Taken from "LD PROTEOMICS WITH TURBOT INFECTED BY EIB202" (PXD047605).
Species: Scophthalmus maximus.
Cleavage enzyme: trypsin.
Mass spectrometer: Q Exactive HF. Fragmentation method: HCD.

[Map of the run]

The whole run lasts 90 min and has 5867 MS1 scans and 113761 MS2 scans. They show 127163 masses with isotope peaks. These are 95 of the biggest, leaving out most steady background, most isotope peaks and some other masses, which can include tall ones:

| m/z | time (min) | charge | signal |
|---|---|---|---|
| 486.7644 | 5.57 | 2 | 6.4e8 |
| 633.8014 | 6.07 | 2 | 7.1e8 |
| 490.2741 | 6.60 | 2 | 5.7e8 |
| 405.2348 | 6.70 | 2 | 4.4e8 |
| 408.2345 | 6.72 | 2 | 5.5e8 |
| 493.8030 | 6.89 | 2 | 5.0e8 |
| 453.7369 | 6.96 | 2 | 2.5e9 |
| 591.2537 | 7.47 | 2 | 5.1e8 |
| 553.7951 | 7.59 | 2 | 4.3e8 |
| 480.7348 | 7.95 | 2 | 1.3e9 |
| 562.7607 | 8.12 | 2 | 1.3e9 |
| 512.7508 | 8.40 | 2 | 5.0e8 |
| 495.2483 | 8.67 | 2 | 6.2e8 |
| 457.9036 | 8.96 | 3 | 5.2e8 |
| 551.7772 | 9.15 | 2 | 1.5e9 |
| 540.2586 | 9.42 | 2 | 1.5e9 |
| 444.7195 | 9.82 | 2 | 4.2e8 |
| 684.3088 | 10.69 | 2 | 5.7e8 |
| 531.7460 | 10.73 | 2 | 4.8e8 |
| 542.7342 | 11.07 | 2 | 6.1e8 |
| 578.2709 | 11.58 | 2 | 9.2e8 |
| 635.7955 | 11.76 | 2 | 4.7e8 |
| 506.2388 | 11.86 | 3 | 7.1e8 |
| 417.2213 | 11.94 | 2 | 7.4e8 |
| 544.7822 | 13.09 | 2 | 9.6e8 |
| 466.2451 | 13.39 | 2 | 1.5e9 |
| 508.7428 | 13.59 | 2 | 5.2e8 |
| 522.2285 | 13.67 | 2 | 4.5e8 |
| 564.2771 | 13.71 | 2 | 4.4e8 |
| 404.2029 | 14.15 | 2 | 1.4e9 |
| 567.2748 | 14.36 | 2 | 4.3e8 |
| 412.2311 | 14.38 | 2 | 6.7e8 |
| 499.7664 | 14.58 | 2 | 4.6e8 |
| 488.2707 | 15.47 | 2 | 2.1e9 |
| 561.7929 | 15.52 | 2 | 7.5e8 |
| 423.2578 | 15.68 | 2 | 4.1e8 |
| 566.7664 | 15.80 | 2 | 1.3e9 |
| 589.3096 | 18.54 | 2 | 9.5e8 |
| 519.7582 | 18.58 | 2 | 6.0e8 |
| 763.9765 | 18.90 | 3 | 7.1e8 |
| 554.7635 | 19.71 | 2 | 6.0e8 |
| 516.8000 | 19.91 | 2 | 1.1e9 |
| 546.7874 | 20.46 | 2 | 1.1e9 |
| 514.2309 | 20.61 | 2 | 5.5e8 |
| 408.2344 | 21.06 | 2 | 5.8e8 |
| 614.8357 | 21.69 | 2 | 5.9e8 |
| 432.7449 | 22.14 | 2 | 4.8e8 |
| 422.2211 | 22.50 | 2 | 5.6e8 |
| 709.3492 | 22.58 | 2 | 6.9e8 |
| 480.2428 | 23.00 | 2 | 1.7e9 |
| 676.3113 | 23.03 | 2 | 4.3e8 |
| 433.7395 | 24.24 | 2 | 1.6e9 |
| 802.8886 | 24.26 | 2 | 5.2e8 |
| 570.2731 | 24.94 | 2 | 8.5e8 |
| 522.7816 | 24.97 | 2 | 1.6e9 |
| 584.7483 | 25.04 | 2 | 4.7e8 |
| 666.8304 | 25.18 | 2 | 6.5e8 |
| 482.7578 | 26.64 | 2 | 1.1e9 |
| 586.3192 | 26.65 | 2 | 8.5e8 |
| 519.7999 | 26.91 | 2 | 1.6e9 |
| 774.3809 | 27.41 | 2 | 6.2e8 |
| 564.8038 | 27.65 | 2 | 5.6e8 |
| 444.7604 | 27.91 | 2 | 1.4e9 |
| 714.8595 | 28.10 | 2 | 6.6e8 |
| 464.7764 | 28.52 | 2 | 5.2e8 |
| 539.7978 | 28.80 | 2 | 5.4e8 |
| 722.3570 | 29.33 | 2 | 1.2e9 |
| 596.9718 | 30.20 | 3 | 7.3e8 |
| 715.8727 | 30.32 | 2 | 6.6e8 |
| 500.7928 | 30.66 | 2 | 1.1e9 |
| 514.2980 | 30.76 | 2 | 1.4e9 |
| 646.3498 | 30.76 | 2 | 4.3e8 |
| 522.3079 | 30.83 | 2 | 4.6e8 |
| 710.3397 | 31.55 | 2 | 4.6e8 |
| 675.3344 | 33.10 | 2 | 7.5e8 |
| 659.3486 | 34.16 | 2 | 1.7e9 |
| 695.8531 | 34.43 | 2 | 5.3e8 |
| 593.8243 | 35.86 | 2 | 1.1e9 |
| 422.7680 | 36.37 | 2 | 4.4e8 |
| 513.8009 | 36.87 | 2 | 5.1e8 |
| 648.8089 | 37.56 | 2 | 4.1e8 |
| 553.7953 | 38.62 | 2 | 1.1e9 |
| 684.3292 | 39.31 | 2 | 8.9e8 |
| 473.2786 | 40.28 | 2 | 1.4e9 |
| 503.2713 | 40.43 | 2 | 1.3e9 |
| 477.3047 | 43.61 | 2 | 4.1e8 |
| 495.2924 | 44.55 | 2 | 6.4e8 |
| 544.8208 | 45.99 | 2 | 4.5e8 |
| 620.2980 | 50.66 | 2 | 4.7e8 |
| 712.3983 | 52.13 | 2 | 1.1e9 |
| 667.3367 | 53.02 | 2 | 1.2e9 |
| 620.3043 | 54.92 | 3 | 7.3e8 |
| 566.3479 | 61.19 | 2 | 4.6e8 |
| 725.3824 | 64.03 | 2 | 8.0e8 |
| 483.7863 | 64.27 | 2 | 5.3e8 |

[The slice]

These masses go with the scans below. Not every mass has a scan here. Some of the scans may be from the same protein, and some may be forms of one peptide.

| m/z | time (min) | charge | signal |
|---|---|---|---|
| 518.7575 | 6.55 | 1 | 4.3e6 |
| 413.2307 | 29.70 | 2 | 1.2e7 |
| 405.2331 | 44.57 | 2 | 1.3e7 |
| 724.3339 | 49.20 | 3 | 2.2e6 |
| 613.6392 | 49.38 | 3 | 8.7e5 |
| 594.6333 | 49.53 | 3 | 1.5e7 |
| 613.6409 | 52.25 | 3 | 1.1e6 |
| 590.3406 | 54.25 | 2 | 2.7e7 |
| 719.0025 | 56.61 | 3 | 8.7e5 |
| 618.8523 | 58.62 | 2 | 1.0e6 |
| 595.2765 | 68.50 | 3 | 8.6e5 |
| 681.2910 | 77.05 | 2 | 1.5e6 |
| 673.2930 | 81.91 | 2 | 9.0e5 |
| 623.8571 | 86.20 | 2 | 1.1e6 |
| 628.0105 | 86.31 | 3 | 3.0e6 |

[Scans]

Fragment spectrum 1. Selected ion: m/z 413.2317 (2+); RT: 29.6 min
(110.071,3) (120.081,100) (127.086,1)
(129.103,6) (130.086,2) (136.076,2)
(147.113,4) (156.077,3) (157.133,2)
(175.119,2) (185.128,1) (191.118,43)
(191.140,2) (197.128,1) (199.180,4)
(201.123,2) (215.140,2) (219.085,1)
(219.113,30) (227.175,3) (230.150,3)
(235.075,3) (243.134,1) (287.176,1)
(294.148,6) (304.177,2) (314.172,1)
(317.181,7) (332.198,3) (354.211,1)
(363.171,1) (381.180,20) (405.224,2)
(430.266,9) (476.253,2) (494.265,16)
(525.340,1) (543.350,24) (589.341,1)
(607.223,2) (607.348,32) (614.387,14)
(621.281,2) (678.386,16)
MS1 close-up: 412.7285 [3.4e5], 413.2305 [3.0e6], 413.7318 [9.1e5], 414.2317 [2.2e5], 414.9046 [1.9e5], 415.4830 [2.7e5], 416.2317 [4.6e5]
Fragment assignments: 147.11 y1 +K, 294.15 y2 +M(+15.99), 381.18 y3 +S, 494.27 y4 +L, 607.35 y5 +L, 304.18 y5²⁺, 678.39 y6 +A, 219.11 b2 +FA, 332.20 b3 +L, 129.10 y1-H2O, 130.09 y1-NH3, 230.15 y2-CH4SO, 317.18 y3-CH4SO, 363.17 y3-H2O, 430.27 y4-CH4SO, 476.25 y4-H2O, 543.35 y5-CH4SO, 589.34 y5-H2O, 614.39 y6-CH4SO, 191.12 a2, 157.13 internal AL-CO, 185.13 internal AL, 199.18 internal LL-CO, 201.12 internal LS, 227.18 internal LL, 235.08 internal SM(+15.99), 120.08 F immonium
Rank 1: FALLSM(+15.99)K (very high)
Source protein: Cytochrome P450 3A (F2P81_011519, A0A6A4SS12)

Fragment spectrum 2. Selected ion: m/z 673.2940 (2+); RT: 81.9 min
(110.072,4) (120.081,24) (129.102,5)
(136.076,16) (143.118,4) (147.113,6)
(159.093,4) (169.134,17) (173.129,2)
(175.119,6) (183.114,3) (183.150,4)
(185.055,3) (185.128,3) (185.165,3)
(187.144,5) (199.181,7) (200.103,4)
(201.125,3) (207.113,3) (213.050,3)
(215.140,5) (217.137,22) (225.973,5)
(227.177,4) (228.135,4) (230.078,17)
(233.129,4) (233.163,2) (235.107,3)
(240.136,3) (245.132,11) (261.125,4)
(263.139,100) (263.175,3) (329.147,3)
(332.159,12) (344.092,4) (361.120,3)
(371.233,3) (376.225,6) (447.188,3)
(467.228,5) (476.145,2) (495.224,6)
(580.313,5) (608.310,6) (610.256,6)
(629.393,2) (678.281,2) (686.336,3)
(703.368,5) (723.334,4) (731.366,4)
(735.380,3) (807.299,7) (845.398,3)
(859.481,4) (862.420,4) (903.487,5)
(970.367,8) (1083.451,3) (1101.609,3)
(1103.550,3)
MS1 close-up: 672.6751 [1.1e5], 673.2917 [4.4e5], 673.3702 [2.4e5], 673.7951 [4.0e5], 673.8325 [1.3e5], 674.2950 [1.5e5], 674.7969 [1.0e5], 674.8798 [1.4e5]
Fragment assignments: 263.14 y2 +PF, 376.23 y3 +L, 230.08 b2 +DN, 361.12 b3 +M, 476.15 b4 +D, 807.30 b7 +PYA, 970.37 b8 +Y, 1083.45 b9 +L, 245.13 y2-H2O, 213.05 b2-NH3, 344.09 b3-NH3, 207.11 internal YA-CO, 233.13 internal PY-CO, 235.11 internal YA, 261.13 internal PY, 332.16 internal PYA, 447.19 internal DPYA, 495.22 internal PYAY, 608.31 internal PYAYL, 120.08 F immonium, 136.08 Y immonium
Rank 1: DNMDPYAYLPF (very high)
Source protein: Cytochrome P450 3A (F2P81_011519, A0A6A4SS12)

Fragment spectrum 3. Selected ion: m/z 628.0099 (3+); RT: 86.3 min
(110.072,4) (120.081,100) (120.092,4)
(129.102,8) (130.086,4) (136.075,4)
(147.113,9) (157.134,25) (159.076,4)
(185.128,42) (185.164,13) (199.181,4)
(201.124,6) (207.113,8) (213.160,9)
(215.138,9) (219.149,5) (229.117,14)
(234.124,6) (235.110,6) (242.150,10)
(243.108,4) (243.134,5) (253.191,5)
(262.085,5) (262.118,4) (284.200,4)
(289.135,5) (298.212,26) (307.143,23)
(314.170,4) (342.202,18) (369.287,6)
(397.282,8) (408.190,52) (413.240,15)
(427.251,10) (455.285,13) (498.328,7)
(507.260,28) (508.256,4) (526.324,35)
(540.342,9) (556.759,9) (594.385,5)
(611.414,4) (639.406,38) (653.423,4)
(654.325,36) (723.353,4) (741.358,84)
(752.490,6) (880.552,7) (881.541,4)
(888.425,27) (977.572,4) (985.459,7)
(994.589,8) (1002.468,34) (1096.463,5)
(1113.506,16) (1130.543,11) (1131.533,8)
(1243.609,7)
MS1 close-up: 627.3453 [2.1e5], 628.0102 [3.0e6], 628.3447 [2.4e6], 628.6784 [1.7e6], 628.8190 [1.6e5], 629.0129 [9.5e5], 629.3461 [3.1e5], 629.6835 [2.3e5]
Fragment assignments: 147.11 y1 +K, 307.14 y2 +C(+57.02), 408.19 y3 +T, 507.26 y4 +V, 654.33 y5 +F, 741.36 y6 +S, 888.43 y7 +F, 1002.47 y8 +N, 1130.54 y9 +Q, 1243.61 y10 +L, 185.13 b2 +LA, 298.21 b3 +L, 397.28 b4 +V, 526.32 b5 +E, 639.41 b6 +I, 752.49 b7 +L, 880.55 b8 +Q, 994.59 b9 +N, 129.10 y1-H2O, 130.09 y1-NH3, 289.14 y2-H2O, 723.35 y6-H2O, 1113.51 y9-NH3, 556.76 y9-H2O²⁺, 977.57 b9-NH3, 157.13 a2, 369.29 a4, 498.33 a5, 611.41 a6, 185.16 internal LV-CO, 201.12 internal VT, 213.16 internal LV, 215.14 internal EI-CO, 229.12 internal VE, 234.12 internal NF-CO, 242.15 internal LQ, 243.11 internal QN, 243.13 internal EI, 262.09 internal TC(+57.02), 262.12 internal NF, 342.20 internal LVE, 413.24 internal ALVE, 455.29 internal LVEI, 120.08 F immonium
Rank 1: LALVEILQNFSFVTC(+57.02)K (very high)
Source protein: Cytochrome P450 3A (F2P81_011519, A0A6A4SS12)

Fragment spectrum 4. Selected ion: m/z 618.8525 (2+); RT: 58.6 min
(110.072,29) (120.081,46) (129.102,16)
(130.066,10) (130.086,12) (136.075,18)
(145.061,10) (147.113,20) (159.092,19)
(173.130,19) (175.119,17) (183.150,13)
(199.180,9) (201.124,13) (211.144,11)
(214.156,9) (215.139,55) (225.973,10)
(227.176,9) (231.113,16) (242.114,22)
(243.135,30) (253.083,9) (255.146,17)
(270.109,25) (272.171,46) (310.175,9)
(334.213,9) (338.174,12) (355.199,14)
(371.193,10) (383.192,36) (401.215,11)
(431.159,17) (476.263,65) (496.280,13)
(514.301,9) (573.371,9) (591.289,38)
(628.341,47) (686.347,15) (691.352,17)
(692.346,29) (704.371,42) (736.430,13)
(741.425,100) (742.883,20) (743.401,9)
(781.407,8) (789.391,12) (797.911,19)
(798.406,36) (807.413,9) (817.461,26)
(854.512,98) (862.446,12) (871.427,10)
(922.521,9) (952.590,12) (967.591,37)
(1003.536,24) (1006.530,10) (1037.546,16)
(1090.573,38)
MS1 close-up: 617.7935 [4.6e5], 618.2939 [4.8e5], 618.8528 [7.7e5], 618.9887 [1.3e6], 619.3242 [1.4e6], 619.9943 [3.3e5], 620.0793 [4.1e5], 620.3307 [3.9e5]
Fragment assignments: 175.12 y1 +R, 272.17 y2 +P, 401.22 y3 +E, 514.30 y4 +L, 628.34 y5 +N, 741.43 y6 +L, 854.51 y7 +I, 967.59 y8 +I, 270.11 b2 +(+57.02)-DP, 383.19 b3 +I, 496.28 b4 +I, 255.15 y2-NH3, 145.06 a1, 242.11 a2, 355.20 a3
Rank 1: (+57.02)-DPIILNLEPR (low) / D(+57.02)PIILNLEPR (very low)
Source protein: Cytochrome P450 3A (F2P81_011519, A0A6A4SS12), if the peptide is right

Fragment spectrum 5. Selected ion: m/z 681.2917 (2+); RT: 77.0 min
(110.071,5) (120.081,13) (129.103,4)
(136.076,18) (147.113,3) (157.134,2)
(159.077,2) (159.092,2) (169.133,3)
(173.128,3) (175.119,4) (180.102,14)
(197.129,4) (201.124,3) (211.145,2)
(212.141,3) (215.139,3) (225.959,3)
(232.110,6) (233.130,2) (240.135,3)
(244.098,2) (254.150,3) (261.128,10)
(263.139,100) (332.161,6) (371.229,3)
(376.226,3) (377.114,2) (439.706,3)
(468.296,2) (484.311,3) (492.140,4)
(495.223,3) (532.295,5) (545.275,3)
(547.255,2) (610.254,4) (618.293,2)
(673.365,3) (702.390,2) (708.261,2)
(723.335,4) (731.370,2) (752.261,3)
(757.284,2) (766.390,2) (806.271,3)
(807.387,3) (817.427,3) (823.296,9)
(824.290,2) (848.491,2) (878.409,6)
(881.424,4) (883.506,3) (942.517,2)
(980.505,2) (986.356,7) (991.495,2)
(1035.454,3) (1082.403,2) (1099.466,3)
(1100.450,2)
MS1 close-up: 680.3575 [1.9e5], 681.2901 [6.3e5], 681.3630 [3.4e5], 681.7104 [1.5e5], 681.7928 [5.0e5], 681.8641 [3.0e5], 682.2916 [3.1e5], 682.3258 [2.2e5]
Compared with scan 2, the neutral mass is about 16.00 Da heavier. Shared peaks include scan 2's y2 and y3. Shifted by that mass: that scan's b3 to 377.11, b4 to 492.14, b7 to 823.30, b8 to 986.36.
Fragment assignments: 263.14 y2 +PF, 376.23 y3 +L, 377.11 b3 +DNM(+15.99), 492.14 b4 +D, 752.26 b6 +PY, 823.30 b7 +A, 986.36 b8 +Y, 806.27 b7-NH3, 1082.40 b9-NH3, 211.15 internal LP, 332.16 internal PYA, 495.22 internal PYAY, 120.08 F immonium, 136.08 Y immonium
Rank 1: DNM(+15.99)DPYAYLPF (very high)
Source protein: Cytochrome P450 3A (F2P81_011519, A0A6A4SS12)

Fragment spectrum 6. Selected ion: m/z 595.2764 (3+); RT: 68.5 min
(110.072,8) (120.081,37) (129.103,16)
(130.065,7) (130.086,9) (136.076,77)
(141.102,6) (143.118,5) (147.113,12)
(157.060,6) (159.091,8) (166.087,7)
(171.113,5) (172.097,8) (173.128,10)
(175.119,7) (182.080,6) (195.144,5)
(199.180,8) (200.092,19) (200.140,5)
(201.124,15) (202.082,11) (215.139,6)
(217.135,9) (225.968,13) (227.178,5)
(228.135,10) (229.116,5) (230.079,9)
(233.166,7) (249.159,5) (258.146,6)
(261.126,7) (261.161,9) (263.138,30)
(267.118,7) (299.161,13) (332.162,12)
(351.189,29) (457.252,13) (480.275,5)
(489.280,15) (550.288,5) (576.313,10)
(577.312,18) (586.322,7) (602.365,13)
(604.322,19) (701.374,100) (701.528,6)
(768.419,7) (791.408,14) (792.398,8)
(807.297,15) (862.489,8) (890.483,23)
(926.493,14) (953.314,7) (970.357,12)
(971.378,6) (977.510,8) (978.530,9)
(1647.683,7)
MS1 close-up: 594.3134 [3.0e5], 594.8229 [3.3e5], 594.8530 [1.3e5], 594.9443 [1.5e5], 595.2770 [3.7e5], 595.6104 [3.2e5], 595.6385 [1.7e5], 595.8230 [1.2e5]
Against scan 2, this peptide measures about 438.23 Da heavier. Shared peaks include scan 2's b2, b7 and b8. Moved by the same mass: scan 2's y2 to 701.37 (y7 here).
Fragment assignments: 175.12 y1 +R, 457.25 y5, 604.32 y6 +F, 701.37 y7 +P, 351.19 y7²⁺, 977.51 y9 +YL, 230.08 b2 +DN, 807.30 b7, 970.36 b8 +Y, 202.08 a2, 261.13 internal PY, 332.16 internal PYA, 120.08 F immonium, 136.08 Y immonium
Rank 1: DNMDPYAYLPFGAGPR (high)
Source protein: Cytochrome P450 3A (F2P81_011519, A0A6A4SS12)

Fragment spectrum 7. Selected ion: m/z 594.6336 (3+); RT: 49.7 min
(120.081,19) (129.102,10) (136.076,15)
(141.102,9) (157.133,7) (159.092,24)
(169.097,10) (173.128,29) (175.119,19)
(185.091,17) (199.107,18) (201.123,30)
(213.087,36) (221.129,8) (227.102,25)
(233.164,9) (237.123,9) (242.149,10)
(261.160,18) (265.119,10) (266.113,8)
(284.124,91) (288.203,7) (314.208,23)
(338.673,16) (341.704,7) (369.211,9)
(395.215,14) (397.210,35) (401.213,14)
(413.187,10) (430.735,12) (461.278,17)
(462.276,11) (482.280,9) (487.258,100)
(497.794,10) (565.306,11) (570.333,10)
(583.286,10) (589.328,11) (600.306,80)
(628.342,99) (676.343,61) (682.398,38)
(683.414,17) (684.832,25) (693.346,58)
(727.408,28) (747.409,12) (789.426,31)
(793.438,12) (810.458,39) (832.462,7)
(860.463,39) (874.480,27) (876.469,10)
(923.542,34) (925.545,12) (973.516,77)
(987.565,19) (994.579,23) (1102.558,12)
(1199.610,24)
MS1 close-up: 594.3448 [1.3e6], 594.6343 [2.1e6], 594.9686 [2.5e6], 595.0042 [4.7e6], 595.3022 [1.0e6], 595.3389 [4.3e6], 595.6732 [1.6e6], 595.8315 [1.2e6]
Fragment assignments: 175.12 y1 +R, 401.21 y3 +PE, 747.41 y6 +AFK, 973.52 y8 +PE, 487.26 y8²⁺, 1102.56 y9 +E, 1199.61 y10 +P, 600.31 y10²⁺, 693.35 y11²⁺ +W, 213.09 b2 +DP, 284.12 b3 +A, 397.21 b4 +L, 583.29 b5 +W, 684.83 y11-NH3²⁺, 266.11 b3-H2O, 185.09 a2, 369.21 a4, 141.10 internal PA-CO, 169.10 internal PA, 199.11 internal PE-CO, 227.10 internal PE, 120.08 F immonium, 159.09 W immonium
Rank 1: DPALWPEPEAFKPER (very high)
Source protein: Cytochrome P450 3A (F2P81_011519, A0A6A4SS12)
Another precursor seems to contribute: SILFVPTSAPR, 2+, precursor 594.34. Ions: 201.12 b2, 314.21 b3, 461.28 b4, 628.34 y6, 727.41 y7, 874.48 y8, 987.57 y9

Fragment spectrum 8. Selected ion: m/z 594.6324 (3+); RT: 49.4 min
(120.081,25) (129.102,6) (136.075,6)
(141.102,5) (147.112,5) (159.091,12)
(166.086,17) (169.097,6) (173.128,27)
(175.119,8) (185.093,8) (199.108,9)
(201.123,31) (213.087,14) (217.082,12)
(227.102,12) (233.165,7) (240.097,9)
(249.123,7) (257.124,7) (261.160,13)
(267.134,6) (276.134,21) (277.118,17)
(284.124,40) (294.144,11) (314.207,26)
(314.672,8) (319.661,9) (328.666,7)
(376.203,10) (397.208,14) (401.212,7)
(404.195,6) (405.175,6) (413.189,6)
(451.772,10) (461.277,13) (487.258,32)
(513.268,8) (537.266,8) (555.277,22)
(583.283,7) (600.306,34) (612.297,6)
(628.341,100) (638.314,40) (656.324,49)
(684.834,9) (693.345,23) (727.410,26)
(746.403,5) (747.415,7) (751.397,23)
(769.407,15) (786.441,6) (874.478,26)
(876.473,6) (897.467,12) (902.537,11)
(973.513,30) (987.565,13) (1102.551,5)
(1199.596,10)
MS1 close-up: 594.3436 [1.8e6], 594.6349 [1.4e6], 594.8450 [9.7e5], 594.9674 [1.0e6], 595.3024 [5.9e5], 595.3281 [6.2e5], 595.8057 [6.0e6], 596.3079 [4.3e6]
Same precursor as scan 7 and at about the same time. Shared peaks include that scan's y3, y6, y8, y8²⁺, y9, y10, y10²⁺ and y11²⁺.
Fragment assignments: 175.12 y1 +R, 401.21 y3 +PE, 747.42 y6 +AFK, 973.51 y8 +PE, 487.26 y8²⁺, 1102.55 y9 +E, 1199.60 y10 +P, 600.31 y10²⁺, 693.35 y11²⁺ +W, 213.09 b2 +DP, 284.12 b3 +A, 397.21 b4 +L, 583.28 b5 +W, 684.83 y11-NH3²⁺, 185.09 a2, 120.08 F immonium, 159.09 W immonium
Rank 1: DPALWPEPEAFKPER (very high)
Source protein: Cytochrome P450 3A (F2P81_011519, A0A6A4SS12)
Another precursor seems to contribute: SILFVPTSAPR, 2+, precursor 594.34. Ions: 201.12 b2, 314.21 b3, 461.28 b4, 628.34 y6, 727.41 y7, 874.48 y8, 987.57 y9

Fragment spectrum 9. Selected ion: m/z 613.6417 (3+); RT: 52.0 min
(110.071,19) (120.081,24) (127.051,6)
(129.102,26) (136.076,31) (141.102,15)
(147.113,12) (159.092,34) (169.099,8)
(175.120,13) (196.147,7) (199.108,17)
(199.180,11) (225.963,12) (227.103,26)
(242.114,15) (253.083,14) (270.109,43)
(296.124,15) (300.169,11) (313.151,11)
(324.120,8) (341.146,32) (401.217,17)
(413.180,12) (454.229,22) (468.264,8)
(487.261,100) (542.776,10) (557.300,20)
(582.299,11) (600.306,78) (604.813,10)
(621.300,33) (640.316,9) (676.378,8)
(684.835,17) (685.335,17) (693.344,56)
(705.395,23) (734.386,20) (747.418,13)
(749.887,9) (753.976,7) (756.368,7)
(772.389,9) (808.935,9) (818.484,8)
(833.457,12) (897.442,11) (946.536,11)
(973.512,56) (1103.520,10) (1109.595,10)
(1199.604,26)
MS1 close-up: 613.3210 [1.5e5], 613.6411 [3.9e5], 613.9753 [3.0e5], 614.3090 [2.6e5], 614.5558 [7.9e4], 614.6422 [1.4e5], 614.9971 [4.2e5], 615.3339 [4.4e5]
Fragment assignments: 175.12 y1 +R, 401.22 y3 +PE, 676.38 y5 +FK, 747.42 y6 +A, 973.51 y8 +PE, 487.26 y8²⁺, 1199.60 y10 +PE, 600.31 y10²⁺, 693.34 y11²⁺ +W, 749.89 y12²⁺ +L, 270.11 b2 +(+57.02)-DP, 341.15 b3 +A, 454.23 b4 +L, 640.32 b5 +W, 542.78 y9-H2O²⁺, 684.84 y11-NH3²⁺, 242.11 a2, 313.15 a3, 141.10 internal PA-CO, 169.10 internal PA, 199.11 internal PE-CO, 227.10 internal PE, 300.17 internal LW, 413.18 internal WPE, 468.26 internal PALW, 120.08 F immonium, 159.09 W immonium, 685.34 y11-NH3²⁺ 13C
Rank 1: (+57.02)-DPALWPEPEAFKPER (low) / D(+57.02)PALWPEPEAFKPER (very low)
Source protein: Cytochrome P450 3A (F2P81_011519, A0A6A4SS12), if the peptide is right

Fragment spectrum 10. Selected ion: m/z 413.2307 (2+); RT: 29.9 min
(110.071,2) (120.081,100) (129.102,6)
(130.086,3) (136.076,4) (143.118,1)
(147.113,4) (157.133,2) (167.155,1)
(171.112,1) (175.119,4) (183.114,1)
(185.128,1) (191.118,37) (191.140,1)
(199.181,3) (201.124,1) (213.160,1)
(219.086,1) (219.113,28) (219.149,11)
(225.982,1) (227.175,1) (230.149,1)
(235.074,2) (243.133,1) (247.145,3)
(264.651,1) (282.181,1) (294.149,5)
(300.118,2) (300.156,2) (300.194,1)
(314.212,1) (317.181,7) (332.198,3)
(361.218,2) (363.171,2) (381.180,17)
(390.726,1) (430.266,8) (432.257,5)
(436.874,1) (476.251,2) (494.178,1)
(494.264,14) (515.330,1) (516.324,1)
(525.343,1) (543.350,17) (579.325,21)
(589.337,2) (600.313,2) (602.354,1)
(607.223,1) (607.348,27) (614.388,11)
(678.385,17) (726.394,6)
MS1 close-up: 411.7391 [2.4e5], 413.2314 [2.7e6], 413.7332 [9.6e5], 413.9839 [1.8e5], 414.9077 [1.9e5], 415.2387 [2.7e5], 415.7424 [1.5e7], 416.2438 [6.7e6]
The same precursor as scan 1 and at about the same time. Shared peaks include that scan's b2, b3, y1, y2, y3, y4, y5 and y6.
Fragment assignments: 147.11 y1 +K, 294.15 y2 +M(+15.99), 381.18 y3 +S, 494.26 y4 +L, 607.35 y5 +L, 678.39 y6 +A, 219.11 b2 +FA, 332.20 b3 +L, 129.10 y1-H2O, 130.09 y1-NH3, 230.15 y2-CH4SO, 317.18 y3-CH4SO, 363.17 y3-H2O, 430.27 y4-CH4SO, 476.25 y4-H2O, 543.35 y5-CH4SO, 589.34 y5-H2O, 614.39 y6-CH4SO, 191.12 a2, 157.13 internal AL-CO, 183.11 internal LS-H2O, 185.13 internal AL, 199.18 internal LL-CO, 201.12 internal LS, 227.18 internal LL, 235.07 internal SM(+15.99), 120.08 F immonium
Rank 1: FALLSM(+15.99)K (very high)
Source protein: Cytochrome P450 3A (F2P81_011519, A0A6A4SS12)

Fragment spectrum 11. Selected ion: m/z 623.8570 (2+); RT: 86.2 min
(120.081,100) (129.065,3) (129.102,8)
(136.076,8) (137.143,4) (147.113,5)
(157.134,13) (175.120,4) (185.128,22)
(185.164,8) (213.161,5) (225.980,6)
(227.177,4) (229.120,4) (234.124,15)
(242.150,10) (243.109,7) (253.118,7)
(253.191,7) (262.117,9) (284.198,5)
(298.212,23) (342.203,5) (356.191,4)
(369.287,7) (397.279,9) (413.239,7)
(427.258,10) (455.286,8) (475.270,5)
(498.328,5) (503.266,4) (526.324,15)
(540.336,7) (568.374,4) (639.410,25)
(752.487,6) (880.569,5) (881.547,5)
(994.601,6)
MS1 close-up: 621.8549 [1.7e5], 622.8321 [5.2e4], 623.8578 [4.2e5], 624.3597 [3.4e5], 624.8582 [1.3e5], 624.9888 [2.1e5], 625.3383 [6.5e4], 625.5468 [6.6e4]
Against scan 3, the neutral mass is about 635.31 Da lighter. The peaks in common include that scan's b2, b3, b4, b5, b6, b7 and b9. Moved by the same mass: that scan's y7 to 253.12 (y2 here).
Fragment assignments: 253.12 y2 +FS, 185.13 b2 +LA, 298.21 b3 +L, 397.28 b4 +V, 526.32 b5 +E, 639.41 b6 +I, 752.49 b7 +L, 994.60 b9 +QN, 157.13 a2, 369.29 a4, 498.33 a5, 185.16 internal LV-CO, 213.16 internal LV, 227.18 internal IL, 229.12 internal VE, 234.12 internal NF-CO, 242.15 internal LQ, 243.11 internal QN, 262.12 internal NF, 284.20 internal ALV, 342.20 internal LVE, 356.19 internal LQN, 413.24 internal ALVE, 455.29 internal LVEI, 120.08 F immonium
Rank 1: LALVEILQNFS (very high)
Source protein: Cytochrome P450 3A (F2P81_011519, A0A6A4SS12)

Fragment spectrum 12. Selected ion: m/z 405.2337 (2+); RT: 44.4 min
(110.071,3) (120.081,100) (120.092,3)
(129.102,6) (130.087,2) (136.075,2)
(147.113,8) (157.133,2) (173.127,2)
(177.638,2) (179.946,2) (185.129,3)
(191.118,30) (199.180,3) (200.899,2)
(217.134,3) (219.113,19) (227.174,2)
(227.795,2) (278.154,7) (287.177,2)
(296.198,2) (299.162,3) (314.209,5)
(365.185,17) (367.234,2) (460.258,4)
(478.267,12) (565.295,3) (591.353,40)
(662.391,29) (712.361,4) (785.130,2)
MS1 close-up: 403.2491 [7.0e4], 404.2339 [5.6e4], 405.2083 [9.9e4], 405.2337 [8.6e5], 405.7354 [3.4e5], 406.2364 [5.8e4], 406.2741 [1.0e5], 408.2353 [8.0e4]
Against scan 10, the neutral mass is about 15.99 Da lighter. The peaks in common include scan 10's b2 and y1. Moved by the same mass: that scan's y2 to 278.15, y3 to 365.19, y4 to 478.27, y5 to 591.35, y6 to 662.39.
Fragment assignments: 147.11 y1 +K, 278.15 y2 +M, 365.19 y3 +S, 478.27 y4 +L, 591.35 y5 +L, 662.39 y6 +A, 219.11 b2 +FA, 129.10 y1-H2O, 130.09 y1-NH3, 460.26 y4-H2O, 287.18 y5-H2O²⁺, 191.12 a2, 157.13 internal AL-CO, 185.13 internal AL, 199.18 internal LL-CO, 227.17 internal LL, 296.20 internal LLS-H2O, 314.21 internal LLS, 120.08 F immonium
Rank 1: FALLSMK (very high)
Source protein: Cytochrome P450 3A (F2P81_011519, A0A6A4SS12)

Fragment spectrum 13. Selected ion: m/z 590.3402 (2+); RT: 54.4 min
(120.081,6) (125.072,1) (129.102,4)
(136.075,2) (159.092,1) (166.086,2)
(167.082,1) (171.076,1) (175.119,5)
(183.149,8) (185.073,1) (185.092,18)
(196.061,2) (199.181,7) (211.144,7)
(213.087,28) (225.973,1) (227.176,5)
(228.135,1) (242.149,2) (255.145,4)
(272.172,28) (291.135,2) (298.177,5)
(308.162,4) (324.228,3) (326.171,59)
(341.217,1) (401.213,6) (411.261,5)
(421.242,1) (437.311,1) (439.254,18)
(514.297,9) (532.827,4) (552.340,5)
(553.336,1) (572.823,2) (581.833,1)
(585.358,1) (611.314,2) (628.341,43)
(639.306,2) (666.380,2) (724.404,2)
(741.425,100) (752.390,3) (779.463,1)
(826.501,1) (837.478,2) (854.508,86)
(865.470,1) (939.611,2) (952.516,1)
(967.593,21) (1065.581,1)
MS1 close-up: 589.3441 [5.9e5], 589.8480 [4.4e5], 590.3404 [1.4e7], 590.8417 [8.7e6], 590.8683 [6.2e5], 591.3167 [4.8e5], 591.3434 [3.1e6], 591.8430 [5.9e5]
Fragment assignments: 175.12 y1 +R, 272.17 y2 +P, 401.21 y3 +E, 514.30 y4 +L, 628.34 y5 +N, 741.43 y6 +L, 854.51 y7 +I, 967.59 y8 +I, 532.83 y9²⁺ +P, 213.09 b2 +DP, 326.17 b3 +I, 439.25 b4 +I, 552.34 b5 +L, 666.38 b6 +N, 779.46 b7 +L, 255.15 y2-NH3, 611.31 y5-NH3, 724.40 y6-NH3, 837.48 y7-NH3, 308.16 b3-H2O, 421.24 b4-H2O, 185.09 a2, 298.18 a3, 411.26 a4, 183.15 internal PI-CO, 199.18 internal II-CO, 211.14 internal PI, 227.18 internal II, 228.14 internal LN, 324.23 internal PII, 341.22 internal ILN, 437.31 internal PIIL
Rank 1: DPIILNLEPR (very high)
Source protein: Cytochrome P450 3A (F2P81_011519, A0A6A4SS12)

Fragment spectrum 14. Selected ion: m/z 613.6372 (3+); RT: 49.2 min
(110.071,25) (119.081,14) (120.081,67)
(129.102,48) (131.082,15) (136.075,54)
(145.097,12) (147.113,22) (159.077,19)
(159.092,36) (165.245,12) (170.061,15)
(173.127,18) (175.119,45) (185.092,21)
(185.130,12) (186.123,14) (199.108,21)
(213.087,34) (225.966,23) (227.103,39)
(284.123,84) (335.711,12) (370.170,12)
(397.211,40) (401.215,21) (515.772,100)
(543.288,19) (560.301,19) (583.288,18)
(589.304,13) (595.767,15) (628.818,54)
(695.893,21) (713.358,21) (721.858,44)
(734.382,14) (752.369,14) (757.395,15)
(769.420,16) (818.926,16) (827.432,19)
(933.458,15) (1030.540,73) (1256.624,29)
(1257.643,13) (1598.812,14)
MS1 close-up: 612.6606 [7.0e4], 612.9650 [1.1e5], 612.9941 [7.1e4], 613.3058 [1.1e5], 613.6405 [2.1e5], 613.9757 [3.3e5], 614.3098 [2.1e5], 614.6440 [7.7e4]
Fragment assignments: 175.12 y1 +R, 401.22 y3 +PE, 1030.54 y8, 515.77 y8²⁺, 1256.62 y10 +PE, 628.82 y10²⁺, 721.86 y11²⁺ +W, 213.09 b2 +DP, 284.12 b3 +A, 397.21 b4 +L, 583.29 b5 +W, 185.09 a2, 185.13 internal AL, 199.11 internal PE-CO, 227.10 internal PE, 120.08 F immonium, 159.09 W immonium
Rank 1: DPALWPEPEAFK(+57.02)PER (low) / DPALWPEPE(+57.02)AFKPER (very low)
Source protein: Cytochrome P450 3A (F2P81_011519, A0A6A4SS12), if the peptide is right

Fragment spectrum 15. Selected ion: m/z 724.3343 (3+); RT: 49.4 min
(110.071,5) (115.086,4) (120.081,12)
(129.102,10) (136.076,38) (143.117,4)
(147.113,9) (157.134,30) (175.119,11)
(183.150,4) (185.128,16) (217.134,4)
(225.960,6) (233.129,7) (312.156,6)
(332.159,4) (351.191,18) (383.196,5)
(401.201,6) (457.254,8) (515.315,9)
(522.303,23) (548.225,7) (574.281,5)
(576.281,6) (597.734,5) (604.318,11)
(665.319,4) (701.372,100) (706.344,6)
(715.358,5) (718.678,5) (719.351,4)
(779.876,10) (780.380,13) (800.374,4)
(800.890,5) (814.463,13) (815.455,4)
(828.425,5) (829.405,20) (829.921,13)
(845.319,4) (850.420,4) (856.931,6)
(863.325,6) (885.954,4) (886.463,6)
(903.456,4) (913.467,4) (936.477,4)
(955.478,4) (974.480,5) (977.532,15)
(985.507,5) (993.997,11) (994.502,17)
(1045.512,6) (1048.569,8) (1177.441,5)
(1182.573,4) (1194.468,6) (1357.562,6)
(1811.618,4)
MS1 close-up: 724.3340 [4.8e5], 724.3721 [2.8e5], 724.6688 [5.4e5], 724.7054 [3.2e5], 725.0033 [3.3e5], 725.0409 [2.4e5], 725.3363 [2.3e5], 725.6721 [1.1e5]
Relative to scan 6, this peptide measures about 387.17 Da heavier. The peaks in common include scan 6's y1, y5, y6, y7, y7²⁺ and y9. Moved by the same mass: scan 6's b7 to 1194.47 (b10 here).
Fragment assignments: 175.12 y1 +R, 457.25 y5, 604.32 y6 +F, 701.37 y7 +P, 351.19 y7²⁺, 814.46 y8 +L, 977.53 y9 +Y, 1048.57 y10 +A, 863.33 b7, 1194.47 b10 +PYA, 597.73 b10²⁺, 1357.56 b11 +Y, 383.20 y4-NH3, 845.32 b7-H2O, 1177.44 b10-NH3, 332.16 internal PYA, 120.08 F immonium, 136.08 Y immonium
Rank 1: ENKDNM(+15.99)DPYAYLPFGAGPR (high)
Source protein: Cytochrome P450 3A (F2P81_011519, A0A6A4SS12)

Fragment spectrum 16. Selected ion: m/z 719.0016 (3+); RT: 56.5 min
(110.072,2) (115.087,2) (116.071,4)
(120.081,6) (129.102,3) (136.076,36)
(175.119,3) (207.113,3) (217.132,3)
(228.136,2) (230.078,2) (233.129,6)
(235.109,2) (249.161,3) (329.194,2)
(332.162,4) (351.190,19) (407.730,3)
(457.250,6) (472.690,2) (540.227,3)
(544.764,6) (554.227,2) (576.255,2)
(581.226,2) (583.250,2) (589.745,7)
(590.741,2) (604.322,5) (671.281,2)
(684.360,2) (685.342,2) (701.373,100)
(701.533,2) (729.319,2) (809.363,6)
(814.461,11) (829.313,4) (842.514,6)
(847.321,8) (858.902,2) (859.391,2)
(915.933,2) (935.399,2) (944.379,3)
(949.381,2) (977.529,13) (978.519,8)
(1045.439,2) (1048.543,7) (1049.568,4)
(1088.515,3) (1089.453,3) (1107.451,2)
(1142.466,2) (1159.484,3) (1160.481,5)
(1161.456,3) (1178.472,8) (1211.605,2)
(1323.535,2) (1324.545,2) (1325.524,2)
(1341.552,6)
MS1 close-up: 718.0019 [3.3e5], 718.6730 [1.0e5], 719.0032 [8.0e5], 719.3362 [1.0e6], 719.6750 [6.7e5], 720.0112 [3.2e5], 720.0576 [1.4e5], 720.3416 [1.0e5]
Relative to scan 15, this peptide measures about 16.00 Da lighter. Shared peaks include that scan's y1, y5, y6, y7, y7²⁺, y8 and y9. Moved by the same mass, divided by the ion's charge: that scan's b7 to 847.32, b10 to 1178.47, b10²⁺ to 589.75, b11 to 1341.55.
Fragment assignments: 175.12 y1 +R, 329.19 y3 +GP, 457.25 y5 +GA, 604.32 y6 +F, 701.37 y7 +P, 351.19 y7²⁺, 814.46 y8 +L, 407.73 y8²⁺, 977.53 y9 +Y, 1048.54 y10 +A, 1211.61 y11 +Y, 847.32 b7, 944.38 b8 +P, 472.69 b8²⁺, 1107.45 b9 +Y, 554.23 b9²⁺, 1178.47 b10 +A, 589.75 b10²⁺, 1341.55 b11 +Y, 671.28 b11²⁺, 235.11 b4-H2O²⁺, 583.25 b5-H2O, 829.31 b7-H2O, 1160.48 b10-H2O, 1161.46 b10-NH3, 581.23 b10-NH3²⁺, 1323.54 b11-H2O, 230.08 internal DN, 332.16 internal PYA, 120.08 F immonium, 136.08 Y immonium, 1324.55 b11-H2O 13C
Rank 1: ENKDNMDPYAYLPFGAGPR (very high)
Source protein: Cytochrome P450 3A (F2P81_011519, A0A6A4SS12)

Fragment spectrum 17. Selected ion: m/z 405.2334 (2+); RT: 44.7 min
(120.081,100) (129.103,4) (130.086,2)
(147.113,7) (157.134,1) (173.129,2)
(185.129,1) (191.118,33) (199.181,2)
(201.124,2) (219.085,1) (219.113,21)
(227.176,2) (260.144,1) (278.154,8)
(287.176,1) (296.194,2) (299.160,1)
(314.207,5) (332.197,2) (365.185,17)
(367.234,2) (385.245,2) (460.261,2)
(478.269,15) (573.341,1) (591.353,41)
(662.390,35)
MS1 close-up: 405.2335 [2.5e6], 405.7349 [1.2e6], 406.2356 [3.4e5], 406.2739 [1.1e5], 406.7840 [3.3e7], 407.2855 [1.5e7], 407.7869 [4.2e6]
Same precursor as scan 12 and at about the same time. Shared peaks include scan 12's b2, y1, y2, y3, y4, y5 and y6.
Fragment assignments: 147.11 y1 +K, 278.15 y2 +M, 365.19 y3 +S, 478.27 y4 +L, 591.35 y5 +L, 662.39 y6 +A, 219.11 b2 +FA, 332.20 b3 +L, 129.10 y1-H2O, 130.09 y1-NH3, 260.14 y2-H2O, 460.26 y4-H2O, 573.34 y5-H2O, 287.18 y5-H2O²⁺, 191.12 a2, 157.13 internal AL-CO, 173.13 internal LS-CO, 185.13 internal AL, 199.18 internal LL-CO, 201.12 internal LS, 227.18 internal LL, 296.19 internal LLS-H2O, 314.21 internal LLS, 385.25 internal ALLS, 120.08 F immonium
Rank 1: FALLSMK (very high)
Source protein: Cytochrome P450 3A (F2P81_011519, A0A6A4SS12)

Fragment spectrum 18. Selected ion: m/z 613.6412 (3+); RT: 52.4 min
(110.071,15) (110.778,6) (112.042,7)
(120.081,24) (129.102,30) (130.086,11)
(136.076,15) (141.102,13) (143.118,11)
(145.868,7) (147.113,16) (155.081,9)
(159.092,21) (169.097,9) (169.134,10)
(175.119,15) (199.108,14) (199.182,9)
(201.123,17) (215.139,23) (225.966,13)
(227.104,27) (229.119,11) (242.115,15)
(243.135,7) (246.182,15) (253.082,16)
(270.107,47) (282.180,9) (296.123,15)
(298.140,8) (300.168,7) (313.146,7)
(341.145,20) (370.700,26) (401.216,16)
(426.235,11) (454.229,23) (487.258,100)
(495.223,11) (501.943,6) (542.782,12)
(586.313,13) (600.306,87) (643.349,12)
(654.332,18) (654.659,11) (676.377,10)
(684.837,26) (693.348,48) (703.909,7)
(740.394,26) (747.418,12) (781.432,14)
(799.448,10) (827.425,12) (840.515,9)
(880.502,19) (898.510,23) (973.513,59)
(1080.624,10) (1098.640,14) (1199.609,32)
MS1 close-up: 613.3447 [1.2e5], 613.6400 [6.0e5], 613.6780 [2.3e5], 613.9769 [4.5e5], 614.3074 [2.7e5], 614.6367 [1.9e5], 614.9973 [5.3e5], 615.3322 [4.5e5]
Relative to scan 7, the neutral mass is about 57.02 Da heavier. Shared peaks include scan 7's y1, y3, y6, y8, y8²⁺, y10, y10²⁺ and y11²⁺. Moved by the same mass: that scan's b2 to 270.11, b3 to 341.15, b4 to 454.23.
Fragment assignments: 175.12 y1 +R, 401.22 y3 +PE, 676.38 y5 +FK, 747.42 y6 +A, 973.51 y8 +PE, 487.26 y8²⁺, 1199.61 y10 +PE, 600.31 y10²⁺, 693.35 y11²⁺ +W, 270.11 b2 +(+57.02)-DP, 341.15 b3 +A, 454.23 b4 +L, 542.78 y9-H2O²⁺, 684.84 y11-NH3²⁺, 242.12 a2, 313.15 a3, 426.24 a4, 141.10 internal PA-CO, 169.10 internal PA, 199.11 internal PE-CO, 227.10 internal PE, 282.18 internal PAL, 298.14 internal PEA, 300.17 internal LW, 120.08 F immonium, 159.09 W immonium
Rank 1: (+57.02)-DPALWPEPEAFKPER (low) / D(+57.02)PALWPEPEAFKPER (very low)
Source protein: Cytochrome P450 3A (F2P81_011519, A0A6A4SS12), if the peptide is right

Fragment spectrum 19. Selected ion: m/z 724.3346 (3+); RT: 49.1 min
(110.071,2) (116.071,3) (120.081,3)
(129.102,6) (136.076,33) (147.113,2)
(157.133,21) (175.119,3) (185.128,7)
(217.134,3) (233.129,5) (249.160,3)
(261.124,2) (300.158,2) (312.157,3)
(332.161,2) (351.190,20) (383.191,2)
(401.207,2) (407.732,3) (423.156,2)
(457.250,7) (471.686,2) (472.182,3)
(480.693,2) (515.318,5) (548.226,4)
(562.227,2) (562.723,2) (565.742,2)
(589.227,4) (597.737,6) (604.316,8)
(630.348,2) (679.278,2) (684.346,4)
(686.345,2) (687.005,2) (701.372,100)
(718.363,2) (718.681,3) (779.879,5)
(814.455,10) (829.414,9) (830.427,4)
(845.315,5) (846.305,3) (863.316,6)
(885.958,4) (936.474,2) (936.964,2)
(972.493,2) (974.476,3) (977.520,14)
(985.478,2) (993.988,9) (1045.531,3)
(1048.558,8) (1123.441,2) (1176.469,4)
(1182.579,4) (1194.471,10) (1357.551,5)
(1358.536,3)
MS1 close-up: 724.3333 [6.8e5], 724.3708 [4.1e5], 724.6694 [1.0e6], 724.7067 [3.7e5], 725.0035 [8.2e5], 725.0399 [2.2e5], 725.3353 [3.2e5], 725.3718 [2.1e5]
Same precursor as scan 15 and at about the same time. The peaks in common include scan 15's y1, y5, y6, y7, y7²⁺, y8, y9 and y10.
Fragment assignments: 175.12 y1 +R, 457.25 y5, 604.32 y6 +F, 701.37 y7 +P, 351.19 y7²⁺, 814.46 y8 +L, 407.73 y8²⁺, 977.52 y9 +Y, 1048.56 y10 +A, 863.32 b7, 480.69 b8²⁺ +P, 1123.44 b9 +Y, 562.23 b9²⁺, 1194.47 b10 +A, 597.74 b10²⁺, 1357.55 b11 +Y, 679.28 b11²⁺, 684.35 y7-NH3, 845.32 b7-H2O, 846.31 b7-NH3, 423.16 b7-H2O²⁺, 471.69 b8-H2O²⁺, 472.18 b8-NH3²⁺, 1176.47 b10-H2O, 589.23 b10-NH3²⁺, 233.13 internal PY-CO, 261.12 internal PY, 332.16 internal PYA, 120.08 F immonium, 136.08 Y immonium
Rank 1: ENKDNM(+15.99)DPYAYLPFGAGPR (very high)
Source protein: Cytochrome P450 3A (F2P81_011519, A0A6A4SS12)

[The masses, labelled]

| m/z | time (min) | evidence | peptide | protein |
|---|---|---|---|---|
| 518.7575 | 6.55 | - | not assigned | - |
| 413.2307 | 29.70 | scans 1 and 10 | FALLSM(+15.99)K | Cytochrome P450 3A (A0A6A4SS12) |
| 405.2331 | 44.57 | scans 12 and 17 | FALLSMK | Cytochrome P450 3A (A0A6A4SS12) |
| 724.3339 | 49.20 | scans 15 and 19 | ENKDNM(+15.99)DPYAYLPFGAGPR | Cytochrome P450 3A (A0A6A4SS12) |
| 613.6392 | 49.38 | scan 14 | DPALWPEPEAFK(+57.02)PER (only a guess) | Cytochrome P450 3A (A0A6A4SS12), if the peptide is right |
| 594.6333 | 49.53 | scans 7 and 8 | DPALWPEPEAFKPER | Cytochrome P450 3A (A0A6A4SS12) |
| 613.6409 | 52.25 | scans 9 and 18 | (+57.02)-DPALWPEPEAFKPER (uncertain) | Cytochrome P450 3A (A0A6A4SS12), if the peptide is right |
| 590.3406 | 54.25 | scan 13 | DPIILNLEPR | Cytochrome P450 3A (A0A6A4SS12) |
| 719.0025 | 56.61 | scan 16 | ENKDNMDPYAYLPFGAGPR | Cytochrome P450 3A (A0A6A4SS12) |
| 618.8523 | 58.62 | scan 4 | (+57.02)-DPIILNLEPR (uncertain) | Cytochrome P450 3A (A0A6A4SS12), if the peptide is right |
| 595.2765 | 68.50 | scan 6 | DNMDPYAYLPFGAGPR | Cytochrome P450 3A (A0A6A4SS12) |
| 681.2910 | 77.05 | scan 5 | DNM(+15.99)DPYAYLPF | Cytochrome P450 3A (A0A6A4SS12) |
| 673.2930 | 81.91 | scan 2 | DNMDPYAYLPF | Cytochrome P450 3A (A0A6A4SS12) |
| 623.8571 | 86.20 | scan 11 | LALVEILQNFS | Cytochrome P450 3A (A0A6A4SS12) |
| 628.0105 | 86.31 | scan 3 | LALVEILQNFSFVTC(+57.02)K | Cytochrome P450 3A (A0A6A4SS12) |

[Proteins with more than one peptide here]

- Scans 1, 2, 3, 5, 6, 7, 8, 10, 11, 12, 13, 15, 16, 17 and 19: 8 peptides of Cytochrome P450 3A (F2P81_011519, A0A6A4SS12). These scans cover residues 428-442, 446-464, 471-493 and 511-520 of its 529 residues. Scans 4, 9, 14 and 18 may belong here too.